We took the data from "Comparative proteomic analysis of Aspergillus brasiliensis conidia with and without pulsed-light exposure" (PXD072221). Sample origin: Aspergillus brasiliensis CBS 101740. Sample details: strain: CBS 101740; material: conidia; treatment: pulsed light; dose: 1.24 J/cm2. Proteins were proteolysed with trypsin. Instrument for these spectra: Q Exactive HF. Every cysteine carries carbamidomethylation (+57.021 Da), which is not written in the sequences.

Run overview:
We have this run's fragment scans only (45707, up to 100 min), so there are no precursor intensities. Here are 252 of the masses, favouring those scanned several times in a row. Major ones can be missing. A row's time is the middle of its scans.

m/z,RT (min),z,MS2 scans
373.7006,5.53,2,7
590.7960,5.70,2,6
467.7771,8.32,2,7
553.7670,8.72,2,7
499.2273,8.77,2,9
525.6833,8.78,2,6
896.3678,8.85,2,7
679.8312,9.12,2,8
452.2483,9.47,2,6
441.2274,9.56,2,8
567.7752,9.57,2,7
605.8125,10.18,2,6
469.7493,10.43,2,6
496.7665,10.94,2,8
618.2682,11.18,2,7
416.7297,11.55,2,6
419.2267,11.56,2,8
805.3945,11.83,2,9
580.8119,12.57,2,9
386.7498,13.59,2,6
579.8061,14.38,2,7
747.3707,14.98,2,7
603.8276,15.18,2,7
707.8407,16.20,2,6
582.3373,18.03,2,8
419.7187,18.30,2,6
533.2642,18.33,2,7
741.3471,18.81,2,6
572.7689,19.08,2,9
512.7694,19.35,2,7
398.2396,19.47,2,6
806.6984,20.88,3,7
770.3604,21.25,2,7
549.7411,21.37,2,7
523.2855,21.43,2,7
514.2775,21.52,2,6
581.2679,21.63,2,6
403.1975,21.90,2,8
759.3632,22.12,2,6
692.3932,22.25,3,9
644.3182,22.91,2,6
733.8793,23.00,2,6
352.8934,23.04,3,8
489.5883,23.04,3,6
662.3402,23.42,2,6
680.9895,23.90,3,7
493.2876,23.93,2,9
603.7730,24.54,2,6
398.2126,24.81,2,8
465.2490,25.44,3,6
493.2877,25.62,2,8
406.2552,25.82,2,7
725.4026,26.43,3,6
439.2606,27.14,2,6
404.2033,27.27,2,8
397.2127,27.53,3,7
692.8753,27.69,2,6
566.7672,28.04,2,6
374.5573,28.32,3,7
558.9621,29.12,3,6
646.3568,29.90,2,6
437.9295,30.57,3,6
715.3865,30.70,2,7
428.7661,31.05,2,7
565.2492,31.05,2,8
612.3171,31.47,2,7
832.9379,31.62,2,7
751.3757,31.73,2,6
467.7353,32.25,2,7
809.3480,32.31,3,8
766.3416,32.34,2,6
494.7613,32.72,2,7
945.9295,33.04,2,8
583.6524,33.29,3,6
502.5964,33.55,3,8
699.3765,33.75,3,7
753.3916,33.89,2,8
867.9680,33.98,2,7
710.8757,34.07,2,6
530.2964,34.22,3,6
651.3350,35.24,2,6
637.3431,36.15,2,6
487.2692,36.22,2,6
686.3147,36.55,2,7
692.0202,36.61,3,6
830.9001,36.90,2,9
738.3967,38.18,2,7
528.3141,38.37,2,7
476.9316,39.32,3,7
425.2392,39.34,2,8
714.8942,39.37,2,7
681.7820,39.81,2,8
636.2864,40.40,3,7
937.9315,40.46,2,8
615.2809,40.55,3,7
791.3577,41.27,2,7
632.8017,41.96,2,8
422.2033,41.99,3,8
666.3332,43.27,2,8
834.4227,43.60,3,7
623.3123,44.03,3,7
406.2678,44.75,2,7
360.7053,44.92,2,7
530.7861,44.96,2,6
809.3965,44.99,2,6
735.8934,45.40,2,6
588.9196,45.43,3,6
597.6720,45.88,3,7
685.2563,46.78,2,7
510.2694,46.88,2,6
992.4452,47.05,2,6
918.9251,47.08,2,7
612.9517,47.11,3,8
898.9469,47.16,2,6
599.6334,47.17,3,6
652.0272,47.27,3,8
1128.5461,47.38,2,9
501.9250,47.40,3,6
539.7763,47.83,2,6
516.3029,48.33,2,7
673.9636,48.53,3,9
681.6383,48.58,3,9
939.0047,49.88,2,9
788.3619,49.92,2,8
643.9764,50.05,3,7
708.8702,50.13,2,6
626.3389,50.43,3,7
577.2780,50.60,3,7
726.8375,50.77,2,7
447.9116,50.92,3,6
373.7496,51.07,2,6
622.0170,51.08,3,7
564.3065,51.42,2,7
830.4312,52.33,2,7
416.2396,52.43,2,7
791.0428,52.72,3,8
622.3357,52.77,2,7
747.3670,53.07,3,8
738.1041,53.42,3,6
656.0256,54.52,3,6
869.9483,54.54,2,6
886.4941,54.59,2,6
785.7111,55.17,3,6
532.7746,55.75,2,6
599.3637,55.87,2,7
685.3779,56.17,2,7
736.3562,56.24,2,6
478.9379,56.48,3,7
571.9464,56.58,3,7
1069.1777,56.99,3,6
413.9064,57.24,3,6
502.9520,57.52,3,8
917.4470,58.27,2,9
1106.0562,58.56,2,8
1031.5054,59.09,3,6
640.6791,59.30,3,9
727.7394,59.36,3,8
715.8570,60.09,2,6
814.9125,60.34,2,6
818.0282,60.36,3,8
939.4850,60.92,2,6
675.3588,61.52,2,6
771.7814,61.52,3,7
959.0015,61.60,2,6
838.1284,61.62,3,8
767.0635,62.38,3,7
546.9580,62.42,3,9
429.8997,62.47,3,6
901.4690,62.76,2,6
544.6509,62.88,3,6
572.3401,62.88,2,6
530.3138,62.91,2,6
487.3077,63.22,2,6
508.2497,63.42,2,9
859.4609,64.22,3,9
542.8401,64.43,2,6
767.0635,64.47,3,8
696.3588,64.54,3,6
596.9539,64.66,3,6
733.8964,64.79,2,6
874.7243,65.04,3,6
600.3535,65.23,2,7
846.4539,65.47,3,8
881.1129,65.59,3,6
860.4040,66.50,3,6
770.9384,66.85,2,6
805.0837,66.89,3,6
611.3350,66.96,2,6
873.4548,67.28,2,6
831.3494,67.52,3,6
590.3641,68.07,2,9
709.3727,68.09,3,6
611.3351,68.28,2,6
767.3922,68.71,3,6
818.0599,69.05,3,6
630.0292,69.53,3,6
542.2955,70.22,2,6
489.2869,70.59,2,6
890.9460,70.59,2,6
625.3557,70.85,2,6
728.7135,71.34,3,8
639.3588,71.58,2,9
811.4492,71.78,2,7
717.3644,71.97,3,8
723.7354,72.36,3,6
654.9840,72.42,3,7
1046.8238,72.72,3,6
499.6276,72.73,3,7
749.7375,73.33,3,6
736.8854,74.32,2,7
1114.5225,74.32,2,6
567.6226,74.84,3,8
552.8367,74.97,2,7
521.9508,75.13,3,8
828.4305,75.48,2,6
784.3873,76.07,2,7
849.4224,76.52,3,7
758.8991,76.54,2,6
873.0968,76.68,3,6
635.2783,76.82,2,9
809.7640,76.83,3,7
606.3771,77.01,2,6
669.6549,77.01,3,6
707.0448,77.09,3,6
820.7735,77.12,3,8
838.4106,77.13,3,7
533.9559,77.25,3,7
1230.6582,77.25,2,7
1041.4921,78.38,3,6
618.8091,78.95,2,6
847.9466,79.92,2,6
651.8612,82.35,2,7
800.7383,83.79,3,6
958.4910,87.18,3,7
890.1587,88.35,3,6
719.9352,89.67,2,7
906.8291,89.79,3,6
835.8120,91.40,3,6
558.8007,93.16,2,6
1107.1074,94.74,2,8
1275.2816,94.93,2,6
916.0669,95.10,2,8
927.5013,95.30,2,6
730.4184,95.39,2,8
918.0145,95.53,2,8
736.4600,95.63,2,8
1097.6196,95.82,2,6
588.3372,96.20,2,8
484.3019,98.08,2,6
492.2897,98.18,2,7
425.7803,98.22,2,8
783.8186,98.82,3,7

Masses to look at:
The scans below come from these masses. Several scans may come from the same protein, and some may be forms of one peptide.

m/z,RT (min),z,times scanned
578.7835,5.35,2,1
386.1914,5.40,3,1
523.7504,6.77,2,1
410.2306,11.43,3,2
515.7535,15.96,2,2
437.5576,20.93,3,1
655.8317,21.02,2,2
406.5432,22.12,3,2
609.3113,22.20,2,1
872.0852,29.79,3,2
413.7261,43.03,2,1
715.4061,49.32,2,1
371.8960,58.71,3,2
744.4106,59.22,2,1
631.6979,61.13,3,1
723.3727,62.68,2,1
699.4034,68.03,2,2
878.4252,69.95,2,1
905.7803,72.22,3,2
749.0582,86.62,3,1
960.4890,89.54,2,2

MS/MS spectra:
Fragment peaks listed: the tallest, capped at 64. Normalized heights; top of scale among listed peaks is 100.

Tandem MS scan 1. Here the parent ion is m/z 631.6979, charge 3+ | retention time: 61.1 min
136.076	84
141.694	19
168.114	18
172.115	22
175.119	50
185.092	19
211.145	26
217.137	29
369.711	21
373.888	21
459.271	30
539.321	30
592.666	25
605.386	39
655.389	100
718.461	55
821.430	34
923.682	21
First choice: GAHLLLIPSYATPVAAAAR with an M+1 precursor - probable, 90%
From: CN hydrolase domain-containing protein (ASPBRDRAFT_205607, A0A1L9UNU4)
Annotation:
* 175.119 = y1
* 459.271 = y5
* 655.389 = y7
* 605.386 = b6
* 718.461 = b7
* 369.711 = y8-H2O++
* 185.092 = internal PS
* 211.145 = internal IP
* 136.076 = imm Y

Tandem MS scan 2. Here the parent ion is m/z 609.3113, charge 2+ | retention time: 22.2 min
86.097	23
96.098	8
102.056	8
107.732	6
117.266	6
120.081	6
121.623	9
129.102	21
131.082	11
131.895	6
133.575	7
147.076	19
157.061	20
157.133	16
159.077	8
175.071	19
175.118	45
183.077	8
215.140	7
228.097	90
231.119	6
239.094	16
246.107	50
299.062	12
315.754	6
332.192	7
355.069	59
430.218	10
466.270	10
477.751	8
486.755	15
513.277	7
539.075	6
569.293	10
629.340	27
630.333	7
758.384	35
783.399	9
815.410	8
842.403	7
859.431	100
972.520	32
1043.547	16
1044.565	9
First choice: SSALTEYYKR - confident, 99%
From: Pyruvate dehydrogenase E1 component subunit alpha (ASPBRDRAFT_54744, A0A1L9UMV6)
Annotation:
* 175.118 = y1
* 466.270 = y3
* 629.340 = y4
* 758.384 = y5
* 859.431 = y6
* 430.218 = y6++
* 972.520 = y7
* 486.755 = y7++
* 1043.547 = y8
* 175.071 = b2
* 246.107 = b3
* 842.403 = y6-NH3
* 477.751 = y7-H2O++
* 513.277 = y8-H2O++
* 157.061 = b2-H2O
* 228.097 = b3-H2O
* 147.076 = a2
* 131.082 = internal SA-CO
* 159.077 = internal SA
* 215.140 = internal LT
* 86.097 = imm L/I
* 102.056 = imm E

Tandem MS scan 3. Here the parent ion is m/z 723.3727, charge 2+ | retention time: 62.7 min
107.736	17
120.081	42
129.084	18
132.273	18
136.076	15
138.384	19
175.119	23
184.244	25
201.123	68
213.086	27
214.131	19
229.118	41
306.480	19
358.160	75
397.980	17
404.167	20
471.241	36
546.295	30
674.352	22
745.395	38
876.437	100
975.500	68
First choice: DIELVMAQANVSR - confident, 99%
From: Nascent polypeptide-associated complex subunit alpha (ASPBRDRAFT_46374, A0A1L9UBL5)
Annotation:
* 175.119 = y1
* 546.295 = y5
* 674.352 = y6
* 745.395 = y7
* 876.437 = y8
* 975.500 = y9
* 229.118 = b2
* 358.160 = b3
* 471.241 = b4
* 201.123 = a2

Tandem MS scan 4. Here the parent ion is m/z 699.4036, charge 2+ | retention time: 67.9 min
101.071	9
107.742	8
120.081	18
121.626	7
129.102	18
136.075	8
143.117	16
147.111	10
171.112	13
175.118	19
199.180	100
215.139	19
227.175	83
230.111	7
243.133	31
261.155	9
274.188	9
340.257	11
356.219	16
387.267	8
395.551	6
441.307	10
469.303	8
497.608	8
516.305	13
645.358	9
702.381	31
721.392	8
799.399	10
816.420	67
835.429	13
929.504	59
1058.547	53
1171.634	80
First choice: LILELNGEEIVR - confident, 99%
From: NADH-quinone oxidoreductase subunit D domain-containing protein (ASPBRDRAFT_116210, A0A1L9UXA8)
Annotation:
* 175.118 = y1
* 274.188 = y2
* 387.267 = y3
* 516.305 = y4
* 645.358 = y5
* 702.381 = y6
* 816.420 = y7
* 929.504 = y8
* 1058.547 = y9
* 1171.634 = y10
* 227.175 = b2
* 340.257 = b3
* 469.303 = b4
* 799.399 = y7-NH3
* 199.180 = a2
* 441.307 = a4
* 215.139 = internal LE-CO
* 243.133 = internal LE
* 356.219 = internal ILE

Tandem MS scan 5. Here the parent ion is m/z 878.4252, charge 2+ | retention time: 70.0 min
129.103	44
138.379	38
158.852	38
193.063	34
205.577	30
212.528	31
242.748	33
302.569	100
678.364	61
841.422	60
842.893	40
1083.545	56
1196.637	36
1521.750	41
First choice: SGENGNLELYGPMVFK with an M+1 precursor - probable, 85%
From: Carrier domain-containing protein (ASPBRDRAFT_131188, A0A1L9UCM5)
Annotation:
* 678.364 = y6
* 841.422 = y7
* 1083.545 = y9
* 1196.637 = y10
* 129.103 = y1-H2O

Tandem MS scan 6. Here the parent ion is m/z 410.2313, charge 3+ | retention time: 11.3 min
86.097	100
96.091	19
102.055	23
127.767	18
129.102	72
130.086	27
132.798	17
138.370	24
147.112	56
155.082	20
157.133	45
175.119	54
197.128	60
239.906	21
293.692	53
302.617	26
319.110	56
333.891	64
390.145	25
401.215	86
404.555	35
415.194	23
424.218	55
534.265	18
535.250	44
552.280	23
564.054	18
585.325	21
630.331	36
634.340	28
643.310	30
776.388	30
First choice: no confident match

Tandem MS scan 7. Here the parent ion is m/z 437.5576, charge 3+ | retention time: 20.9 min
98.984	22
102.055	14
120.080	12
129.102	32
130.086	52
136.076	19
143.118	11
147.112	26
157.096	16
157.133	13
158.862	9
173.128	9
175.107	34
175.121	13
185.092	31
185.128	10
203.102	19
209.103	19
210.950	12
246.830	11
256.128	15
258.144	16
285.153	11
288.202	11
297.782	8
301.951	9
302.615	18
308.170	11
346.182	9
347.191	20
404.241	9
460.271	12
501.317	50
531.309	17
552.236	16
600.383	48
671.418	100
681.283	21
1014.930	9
First choice: AHVDEEVAIAEK - confident, 99%
From: Pyruvate dehydrogenase E1 component subunit alpha (ASPBRDRAFT_54744, A0A1L9UMV6)
Annotation:
* 147.112 = y1
* 347.191 = y3
* 460.271 = y4
* 531.309 = y5
* 209.103 = b2
* 308.170 = b3
* 552.236 = b5
* 681.283 = b6
* 129.102 = y1-H2O
* 130.086 = y1-NH3
* 258.144 = y2-H2O
* 102.055 = imm E

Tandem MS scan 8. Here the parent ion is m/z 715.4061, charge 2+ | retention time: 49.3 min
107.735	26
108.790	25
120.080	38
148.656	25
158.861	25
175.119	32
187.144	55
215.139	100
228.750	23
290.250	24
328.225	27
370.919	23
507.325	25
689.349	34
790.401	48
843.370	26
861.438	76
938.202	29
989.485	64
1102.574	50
First choice: TLIIQATGTLNER - confident, 99%
From: Phosphatidylglycerol/phosphatidylinositol transfer protein (ASPBRDRAFT_408894, A0A1L9UXG6)
Annotation:
* 175.119 = y1
* 689.349 = y6
* 790.401 = y7
* 861.438 = y8
* 989.485 = y9
* 1102.574 = y10
* 215.139 = b2
* 328.225 = b3
* 187.144 = a2

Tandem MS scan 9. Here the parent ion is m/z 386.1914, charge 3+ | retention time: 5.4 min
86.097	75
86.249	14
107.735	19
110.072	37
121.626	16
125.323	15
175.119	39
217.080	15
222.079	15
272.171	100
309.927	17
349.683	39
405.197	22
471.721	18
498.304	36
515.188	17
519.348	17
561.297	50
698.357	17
First choice: ITDEHGETVR - probable, 90%
From: Carrier domain-containing protein (ASPBRDRAFT_131188, A0A1L9UCM5)
Annotation:
* 175.119 = y1
* 561.297 = y5
* 698.357 = y6
* 349.683 = y6++
* 471.721 = y8++
* 405.197 = y7-H2O++
* 217.080 = internal TD
* 86.097 = imm L/I
* 110.072 = imm H

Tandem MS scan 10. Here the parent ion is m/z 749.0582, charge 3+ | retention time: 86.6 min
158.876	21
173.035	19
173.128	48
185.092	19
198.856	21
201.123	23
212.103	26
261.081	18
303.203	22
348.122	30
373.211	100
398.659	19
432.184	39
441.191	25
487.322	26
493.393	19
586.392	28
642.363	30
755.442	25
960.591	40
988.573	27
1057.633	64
First choice: M(ox)AEYSVTTAFAPNFLVALVGK - probable, 90%
From: Carrier domain-containing protein (ASPBRDRAFT_131188, A0A1L9UCM5)
Annotation:
* 303.203 = y3
* 487.322 = y5
* 586.392 = y6
* 960.591 = y9
* 1057.633 = y10
* 348.122 = b3
* 373.211 = internal VTTA
* 642.363 = internal PNFLVA

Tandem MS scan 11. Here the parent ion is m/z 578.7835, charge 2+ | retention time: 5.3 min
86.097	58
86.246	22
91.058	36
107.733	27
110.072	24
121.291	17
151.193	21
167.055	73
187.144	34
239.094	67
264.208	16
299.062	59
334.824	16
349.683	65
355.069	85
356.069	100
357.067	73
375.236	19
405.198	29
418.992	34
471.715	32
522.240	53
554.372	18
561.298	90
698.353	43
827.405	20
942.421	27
The same neutral mass as scan 9, at another charge and at about the same time. The peaks in common include that scan's y5, y6, y6++ and y8++.
First choice: ITDEHGETVR - confident, 99%
From: Carrier domain-containing protein (ASPBRDRAFT_131188, A0A1L9UCM5)
Annotation:
* 375.236 = y3
* 561.298 = y5
* 698.353 = y6
* 349.683 = y6++
* 827.405 = y7
* 942.421 = y8
* 471.715 = y8++
* 522.240 = y9++
* 405.198 = y7-H2O++
* 187.144 = a2
* 86.097 = imm L/I
* 110.072 = imm H

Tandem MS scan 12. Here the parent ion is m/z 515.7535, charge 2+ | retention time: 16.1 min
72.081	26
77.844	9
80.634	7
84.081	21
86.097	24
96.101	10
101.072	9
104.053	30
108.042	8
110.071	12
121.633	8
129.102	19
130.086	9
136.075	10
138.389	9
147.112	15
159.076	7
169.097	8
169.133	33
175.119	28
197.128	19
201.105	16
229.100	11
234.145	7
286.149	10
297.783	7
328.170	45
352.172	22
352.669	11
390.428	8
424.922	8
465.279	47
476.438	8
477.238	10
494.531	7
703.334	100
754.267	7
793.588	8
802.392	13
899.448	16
First choice: MPVPENTSR - confident, 99%
From: Pyruvate dehydrogenase E1 component subunit alpha (ASPBRDRAFT_54744, A0A1L9UMV6)
Annotation:
* 175.119 = y1
* 477.238 = y4
* 703.334 = y6
* 352.172 = y6++
* 802.392 = y7
* 899.448 = y8
* 229.100 = b2
* 328.170 = b3
* 201.105 = a2
* 169.133 = internal PV-CO
* 197.128 = internal PV
* 72.081 = imm V
* 104.053 = imm M

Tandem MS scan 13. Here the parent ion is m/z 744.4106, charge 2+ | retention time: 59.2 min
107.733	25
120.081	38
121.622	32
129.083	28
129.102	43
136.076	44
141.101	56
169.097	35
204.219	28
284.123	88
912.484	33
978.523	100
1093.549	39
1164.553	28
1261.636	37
First choice: LIPADPTFTSLANK - possible, 60%
From: NADH-quinone oxidoreductase subunit D domain-containing protein (ASPBRDRAFT_116210, A0A1L9UXA8), if the peptide is right
Annotation:
* 978.523 = y9
* 1093.549 = y10
* 1261.636 = y12
* 129.102 = y1-H2O
* 284.123 = internal PAD
* 120.081 = imm F

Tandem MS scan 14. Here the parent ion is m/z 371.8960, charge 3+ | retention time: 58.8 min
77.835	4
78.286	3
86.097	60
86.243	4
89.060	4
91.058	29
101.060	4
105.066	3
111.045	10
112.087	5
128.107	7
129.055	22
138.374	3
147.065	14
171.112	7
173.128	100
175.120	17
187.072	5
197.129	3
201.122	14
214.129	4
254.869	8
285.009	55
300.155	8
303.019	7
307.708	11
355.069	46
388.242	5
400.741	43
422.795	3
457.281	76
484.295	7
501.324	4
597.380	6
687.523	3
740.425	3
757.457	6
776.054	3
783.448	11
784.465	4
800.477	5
First choice: SIIGELLGRR - confident, 99%
From: Pyruvate dehydrogenase E1 component subunit alpha (ASPBRDRAFT_54744, A0A1L9UMV6)
Annotation:
* 175.120 = y1
* 388.242 = y3
* 501.324 = y4
* 307.708 = y5++
* 800.477 = y7
* 400.741 = y7++
* 457.281 = y8++
* 201.122 = b2
* 783.448 = b8
* 484.295 = y4-NH3
* 597.380 = y5-NH3
* 173.128 = a2
* 171.112 = internal IG
* 187.072 = internal GE
* 214.129 = internal GR
* 300.155 = internal IGE
* 86.097 = imm L/I
* 112.087 = imm R-NH3

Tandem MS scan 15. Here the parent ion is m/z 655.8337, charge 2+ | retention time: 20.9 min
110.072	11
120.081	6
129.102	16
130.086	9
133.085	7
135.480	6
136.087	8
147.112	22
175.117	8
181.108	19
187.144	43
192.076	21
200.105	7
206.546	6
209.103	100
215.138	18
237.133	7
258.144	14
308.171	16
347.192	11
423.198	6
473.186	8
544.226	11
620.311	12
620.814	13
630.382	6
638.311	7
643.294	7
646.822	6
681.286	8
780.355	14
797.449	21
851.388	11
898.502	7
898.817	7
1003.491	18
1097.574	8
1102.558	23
The same neutral mass as scan 7, at another charge and at about the same time. Shared peaks include scan 7's b2, b3, b6, y1 and y3.
First choice: AHVDEEVAIAEK - confident, 99%
From: Pyruvate dehydrogenase E1 component subunit alpha (ASPBRDRAFT_54744, A0A1L9UMV6)
Annotation:
* 147.112 = y1
* 347.192 = y3
* 630.382 = y6
* 1003.491 = y9
* 1102.558 = y10
* 620.311 = y11++
* 209.103 = b2
* 308.171 = b3
* 423.198 = b4
* 681.286 = b6
* 780.355 = b7
* 851.388 = b8
* 129.102 = y1-H2O
* 130.086 = y1-NH3
* 258.144 = y2-H2O
* 181.108 = a2
* 646.822 = parent-H2O++
* 237.133 = internal HV
* 473.186 = internal VDEE
* 110.072 = imm H
* 620.814 = y11++ isotope

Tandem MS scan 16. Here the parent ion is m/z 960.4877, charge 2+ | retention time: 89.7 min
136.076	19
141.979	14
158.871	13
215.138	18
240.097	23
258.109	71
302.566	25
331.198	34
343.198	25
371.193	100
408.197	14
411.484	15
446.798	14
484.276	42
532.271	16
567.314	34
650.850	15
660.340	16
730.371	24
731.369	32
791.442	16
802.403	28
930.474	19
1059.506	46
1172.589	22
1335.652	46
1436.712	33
First choice: (ac)-ASGILTYLEQAAQNSPSK - confident, 99%
From: Carrier domain-containing protein (ASPBRDRAFT_131188, A0A1L9UCM5)
Annotation:
* 331.198 = y3
* 532.271 = y5
* 731.369 = y7
* 802.403 = y8
* 930.474 = y9
* 1059.506 = y10
* 1172.589 = y11
* 1335.652 = y12
* 1436.712 = y13
* 258.109 = b3
* 371.193 = b4
* 484.276 = b5
* 240.097 = b3-H2O
* 567.314 = b6-H2O
* 730.371 = b7-H2O
* 343.198 = a4
* 215.138 = internal LT
* 136.076 = imm Y

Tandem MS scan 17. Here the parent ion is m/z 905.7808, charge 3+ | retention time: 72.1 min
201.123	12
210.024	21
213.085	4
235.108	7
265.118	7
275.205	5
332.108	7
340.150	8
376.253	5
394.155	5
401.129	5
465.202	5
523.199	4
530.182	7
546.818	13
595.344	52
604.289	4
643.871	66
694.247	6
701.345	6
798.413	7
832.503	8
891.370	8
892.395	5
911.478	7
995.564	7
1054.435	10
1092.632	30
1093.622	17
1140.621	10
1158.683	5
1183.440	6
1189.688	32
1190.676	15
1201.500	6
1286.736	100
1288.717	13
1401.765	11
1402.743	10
First choice: LSDESFETYEIDPPPYTLEITKK - probable, 90%
From: Pyruvate dehydrogenase E1 component subunit alpha (ASPBRDRAFT_54744, A0A1L9UMV6)
Annotation:
* 275.205 = y2
* 376.253 = y3
* 832.503 = y7
* 995.564 = y8
* 1092.632 = y9
* 546.818 = y9++
* 1189.688 = y10
* 595.344 = y10++
* 1286.736 = y11
* 643.871 = y11++
* 1401.765 = y12
* 201.123 = b2
* 1201.500 = b10
* 891.370 = b8-H2O
* 1054.435 = b9-H2O
* 213.085 = internal DP
* 235.108 = internal SF
* 265.118 = internal TY
* 332.108 = internal SDE
* 701.345 = internal PPYTLE

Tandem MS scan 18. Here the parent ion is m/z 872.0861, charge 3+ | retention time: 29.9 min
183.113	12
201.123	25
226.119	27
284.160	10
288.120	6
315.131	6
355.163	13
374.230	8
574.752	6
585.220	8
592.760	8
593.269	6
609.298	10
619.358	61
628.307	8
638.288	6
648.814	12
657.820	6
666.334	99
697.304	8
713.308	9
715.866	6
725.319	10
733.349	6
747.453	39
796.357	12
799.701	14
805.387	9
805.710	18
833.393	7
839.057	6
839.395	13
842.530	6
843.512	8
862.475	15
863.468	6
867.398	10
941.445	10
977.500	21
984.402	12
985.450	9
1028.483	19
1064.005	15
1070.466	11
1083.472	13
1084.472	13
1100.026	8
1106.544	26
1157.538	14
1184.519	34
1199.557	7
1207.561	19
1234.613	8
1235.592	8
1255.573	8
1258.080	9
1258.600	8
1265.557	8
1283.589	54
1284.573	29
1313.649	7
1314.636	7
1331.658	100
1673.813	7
First choice: VTTDAASSHAENVPQEDDKPFTVR - confident, 99%
From: Pyruvate dehydrogenase E1 component subunit alpha (ASPBRDRAFT_54744, A0A1L9UMV6)
Annotation:
* 619.358 = y5
* 747.453 = y6
* 374.230 = y6++
* 862.475 = y7
* 977.500 = y8
* 1106.544 = y9
* 1234.613 = y10
* 1331.658 = y11
* 666.334 = y11++
* 715.866 = y12++
* 1673.813 = y14
* 1028.483 = y18++
* 1064.005 = y19++
* 1207.561 = y22++
* 1258.080 = y23++
* 839.057 = y23+++
* 201.123 = b2
* 733.349 = b8
* 941.445 = b10
* 1070.466 = b11
* 1184.519 = b12
* 592.760 = b12++
* 1283.589 = b13
* 609.298 = y10-NH3++
* 1313.649 = y11-H2O
* 1314.636 = y11-NH3
* 657.820 = y11-NH3++
* 183.113 = b2-H2O
* 284.160 = b3-H2O
* 1265.557 = b13-H2O
* 226.119 = internal PQ
* 288.120 = internal TDA
* 315.131 = internal AEN
* 355.163 = internal PQE
* 713.308 = internal PQEDDK
* 839.395 = y23+++ isotope

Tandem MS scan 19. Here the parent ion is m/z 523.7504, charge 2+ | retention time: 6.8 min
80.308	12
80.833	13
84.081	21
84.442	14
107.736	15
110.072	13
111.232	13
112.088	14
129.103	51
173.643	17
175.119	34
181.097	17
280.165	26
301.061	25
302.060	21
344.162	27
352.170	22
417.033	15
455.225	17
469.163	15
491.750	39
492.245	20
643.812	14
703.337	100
Against scan 12, the neutral mass is about 15.99 Da heavier. Shared peaks include that scan's y1, y6 and y6++. Shifted by that mass: that scan's b3 to 344.162.
First choice: M(ox)PVPENTSR - likely, 80%
From: Pyruvate dehydrogenase E1 component subunit alpha (ASPBRDRAFT_54744, A0A1L9UMV6), if the peptide is right
Annotation:
* 175.119 = y1
* 703.337 = y6
* 352.170 = y6++
* 344.162 = b3
* 181.097 = b2-CH4SO
* 280.165 = b3-CH4SO
* 491.750 = parent-CH4SO++
* 112.088 = imm R-NH3

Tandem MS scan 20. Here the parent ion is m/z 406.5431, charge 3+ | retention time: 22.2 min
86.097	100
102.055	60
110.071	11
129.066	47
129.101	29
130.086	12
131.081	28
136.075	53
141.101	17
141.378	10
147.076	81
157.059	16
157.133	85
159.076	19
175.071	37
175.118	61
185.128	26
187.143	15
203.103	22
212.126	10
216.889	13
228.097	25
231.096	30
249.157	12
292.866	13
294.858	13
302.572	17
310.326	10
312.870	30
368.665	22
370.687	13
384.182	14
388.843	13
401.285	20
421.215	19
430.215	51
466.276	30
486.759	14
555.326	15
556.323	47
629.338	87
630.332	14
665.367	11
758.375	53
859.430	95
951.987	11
Same neutral mass as scan 2, at another charge and at about the same time. Shared peaks include that scan's b2, y1, y3, y4, y5, y6, y6++ and y7++.
First choice: SSALTEYYKR - confident, 99%
From: Pyruvate dehydrogenase E1 component subunit alpha (ASPBRDRAFT_54744, A0A1L9UMV6)
Annotation:
* 175.118 = y1
* 466.276 = y3
* 629.338 = y4
* 758.375 = y5
* 859.430 = y6
* 430.215 = y6++
* 486.759 = y7++
* 175.071 = b2
* 370.687 = y5-H2O++
* 421.215 = y6-H2O++
* 157.059 = b2-H2O
* 228.097 = b3-H2O
* 147.076 = a2
* 131.081 = internal SA-CO
* 157.133 = internal AL-CO
* 159.076 = internal SA
* 185.128 = internal AL
* 203.103 = internal TE-CO
* 231.096 = internal TE
* 86.097 = imm L/I
* 102.055 = imm E
* 136.075 = imm Y

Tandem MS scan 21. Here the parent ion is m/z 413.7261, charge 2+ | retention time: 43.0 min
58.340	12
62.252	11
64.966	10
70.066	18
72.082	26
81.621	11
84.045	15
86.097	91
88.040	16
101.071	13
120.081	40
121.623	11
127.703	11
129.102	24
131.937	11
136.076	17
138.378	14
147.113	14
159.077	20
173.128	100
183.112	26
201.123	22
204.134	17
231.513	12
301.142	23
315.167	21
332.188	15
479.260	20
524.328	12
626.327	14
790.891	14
First choice: SLFFQGK - confident, 99%
From: Uncharacterized protein (ASPBRDRAFT_46701, A0A1L9U9Y3)
Annotation:
* 147.113 = y1
* 204.134 = y2
* 332.188 = y3
* 479.260 = y4
* 626.327 = y5
* 201.123 = b2
* 129.102 = y1-H2O
* 315.167 = y3-NH3
* 183.112 = b2-H2O
* 173.128 = a2
* 84.045 = imm Q-NH3
* 86.097 = imm L/I
* 101.071 = imm Q
* 120.081 = imm F

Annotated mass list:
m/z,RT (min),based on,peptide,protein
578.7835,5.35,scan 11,ITDEHGETVR,Carrier domain-containing protein (A0A1L9UCM5)
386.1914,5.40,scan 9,ITDEHGETVR,Carrier domain-containing protein (A0A1L9UCM5)
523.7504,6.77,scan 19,M(ox)PVPENTSR (uncertain),"Pyruvate dehydrogenase E1 component subunit alpha (A0A1L9UMV6), if the peptide is right"
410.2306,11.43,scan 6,unassigned,-
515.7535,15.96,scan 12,MPVPENTSR,Pyruvate dehydrogenase E1 component subunit alpha (A0A1L9UMV6)
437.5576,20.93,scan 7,AHVDEEVAIAEK,Pyruvate dehydrogenase E1 component subunit alpha (A0A1L9UMV6)
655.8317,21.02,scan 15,AHVDEEVAIAEK,Pyruvate dehydrogenase E1 component subunit alpha (A0A1L9UMV6)
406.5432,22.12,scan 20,SSALTEYYKR,Pyruvate dehydrogenase E1 component subunit alpha (A0A1L9UMV6)
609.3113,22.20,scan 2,SSALTEYYKR,Pyruvate dehydrogenase E1 component subunit alpha (A0A1L9UMV6)
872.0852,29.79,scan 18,VTTDAASSHAENVPQEDDKPFTVR,Pyruvate dehydrogenase E1 component subunit alpha (A0A1L9UMV6)
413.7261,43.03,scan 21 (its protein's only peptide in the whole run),SLFFQGK,Uncharacterized protein (A0A1L9U9Y3) (rests on one peptide)
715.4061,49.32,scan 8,TLIIQATGTLNER,Phosphatidylglycerol/phosphatidylinositol transfer protein (A0A1L9UXG6)
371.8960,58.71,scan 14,SIIGELLGRR,Pyruvate dehydrogenase E1 component subunit alpha (A0A1L9UMV6)
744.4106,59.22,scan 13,LIPADPTFTSLANK (uncertain),"NADH-quinone oxidoreductase subunit D domain-containing protein (A0A1L9UXA8), if the peptide is right"
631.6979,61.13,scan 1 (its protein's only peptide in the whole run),GAHLLLIPSYATPVAAAAR with an M+1 precursor,CN hydrolase domain-containing protein (A0A1L9UNU4) (rests on one peptide)
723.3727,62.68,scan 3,DIELVMAQANVSR,Nascent polypeptide-associated complex subunit alpha (A0A1L9UBL5)
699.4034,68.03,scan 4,LILELNGEEIVR,NADH-quinone oxidoreductase subunit D domain-containing protein (A0A1L9UXA8)
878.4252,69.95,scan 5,SGENGNLELYGPMVFK with an M+1 precursor,Carrier domain-containing protein (A0A1L9UCM5)
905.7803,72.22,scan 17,LSDESFETYEIDPPPYTLEITKK,Pyruvate dehydrogenase E1 component subunit alpha (A0A1L9UMV6)
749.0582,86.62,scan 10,M(ox)AEYSVTTAFAPNFLVALVGK,Carrier domain-containing protein (A0A1L9UCM5)
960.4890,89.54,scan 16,(ac)-ASGILTYLEQAAQNSPSK,Carrier domain-containing protein (A0A1L9UCM5)

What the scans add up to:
- Scans 2, 7, 12, 14, 15, 17, 18 and 20: 6 peptides of Pyruvate dehydrogenase E1 component subunit alpha (ASPBRDRAFT_54744, A0A1L9UMV6). These scans cover residues 26-72, 146-155, 249-258 and 357-377 of its 404 residues. Scan 19 may belong here too.
- Scans 5, 9, 10, 11 and 16: 4 peptides of Carrier domain-containing protein (ASPBRDRAFT_131188, A0A1L9UCM5). These scans cover residues 2-19, 245-265 and 361-386 of its 925 residues.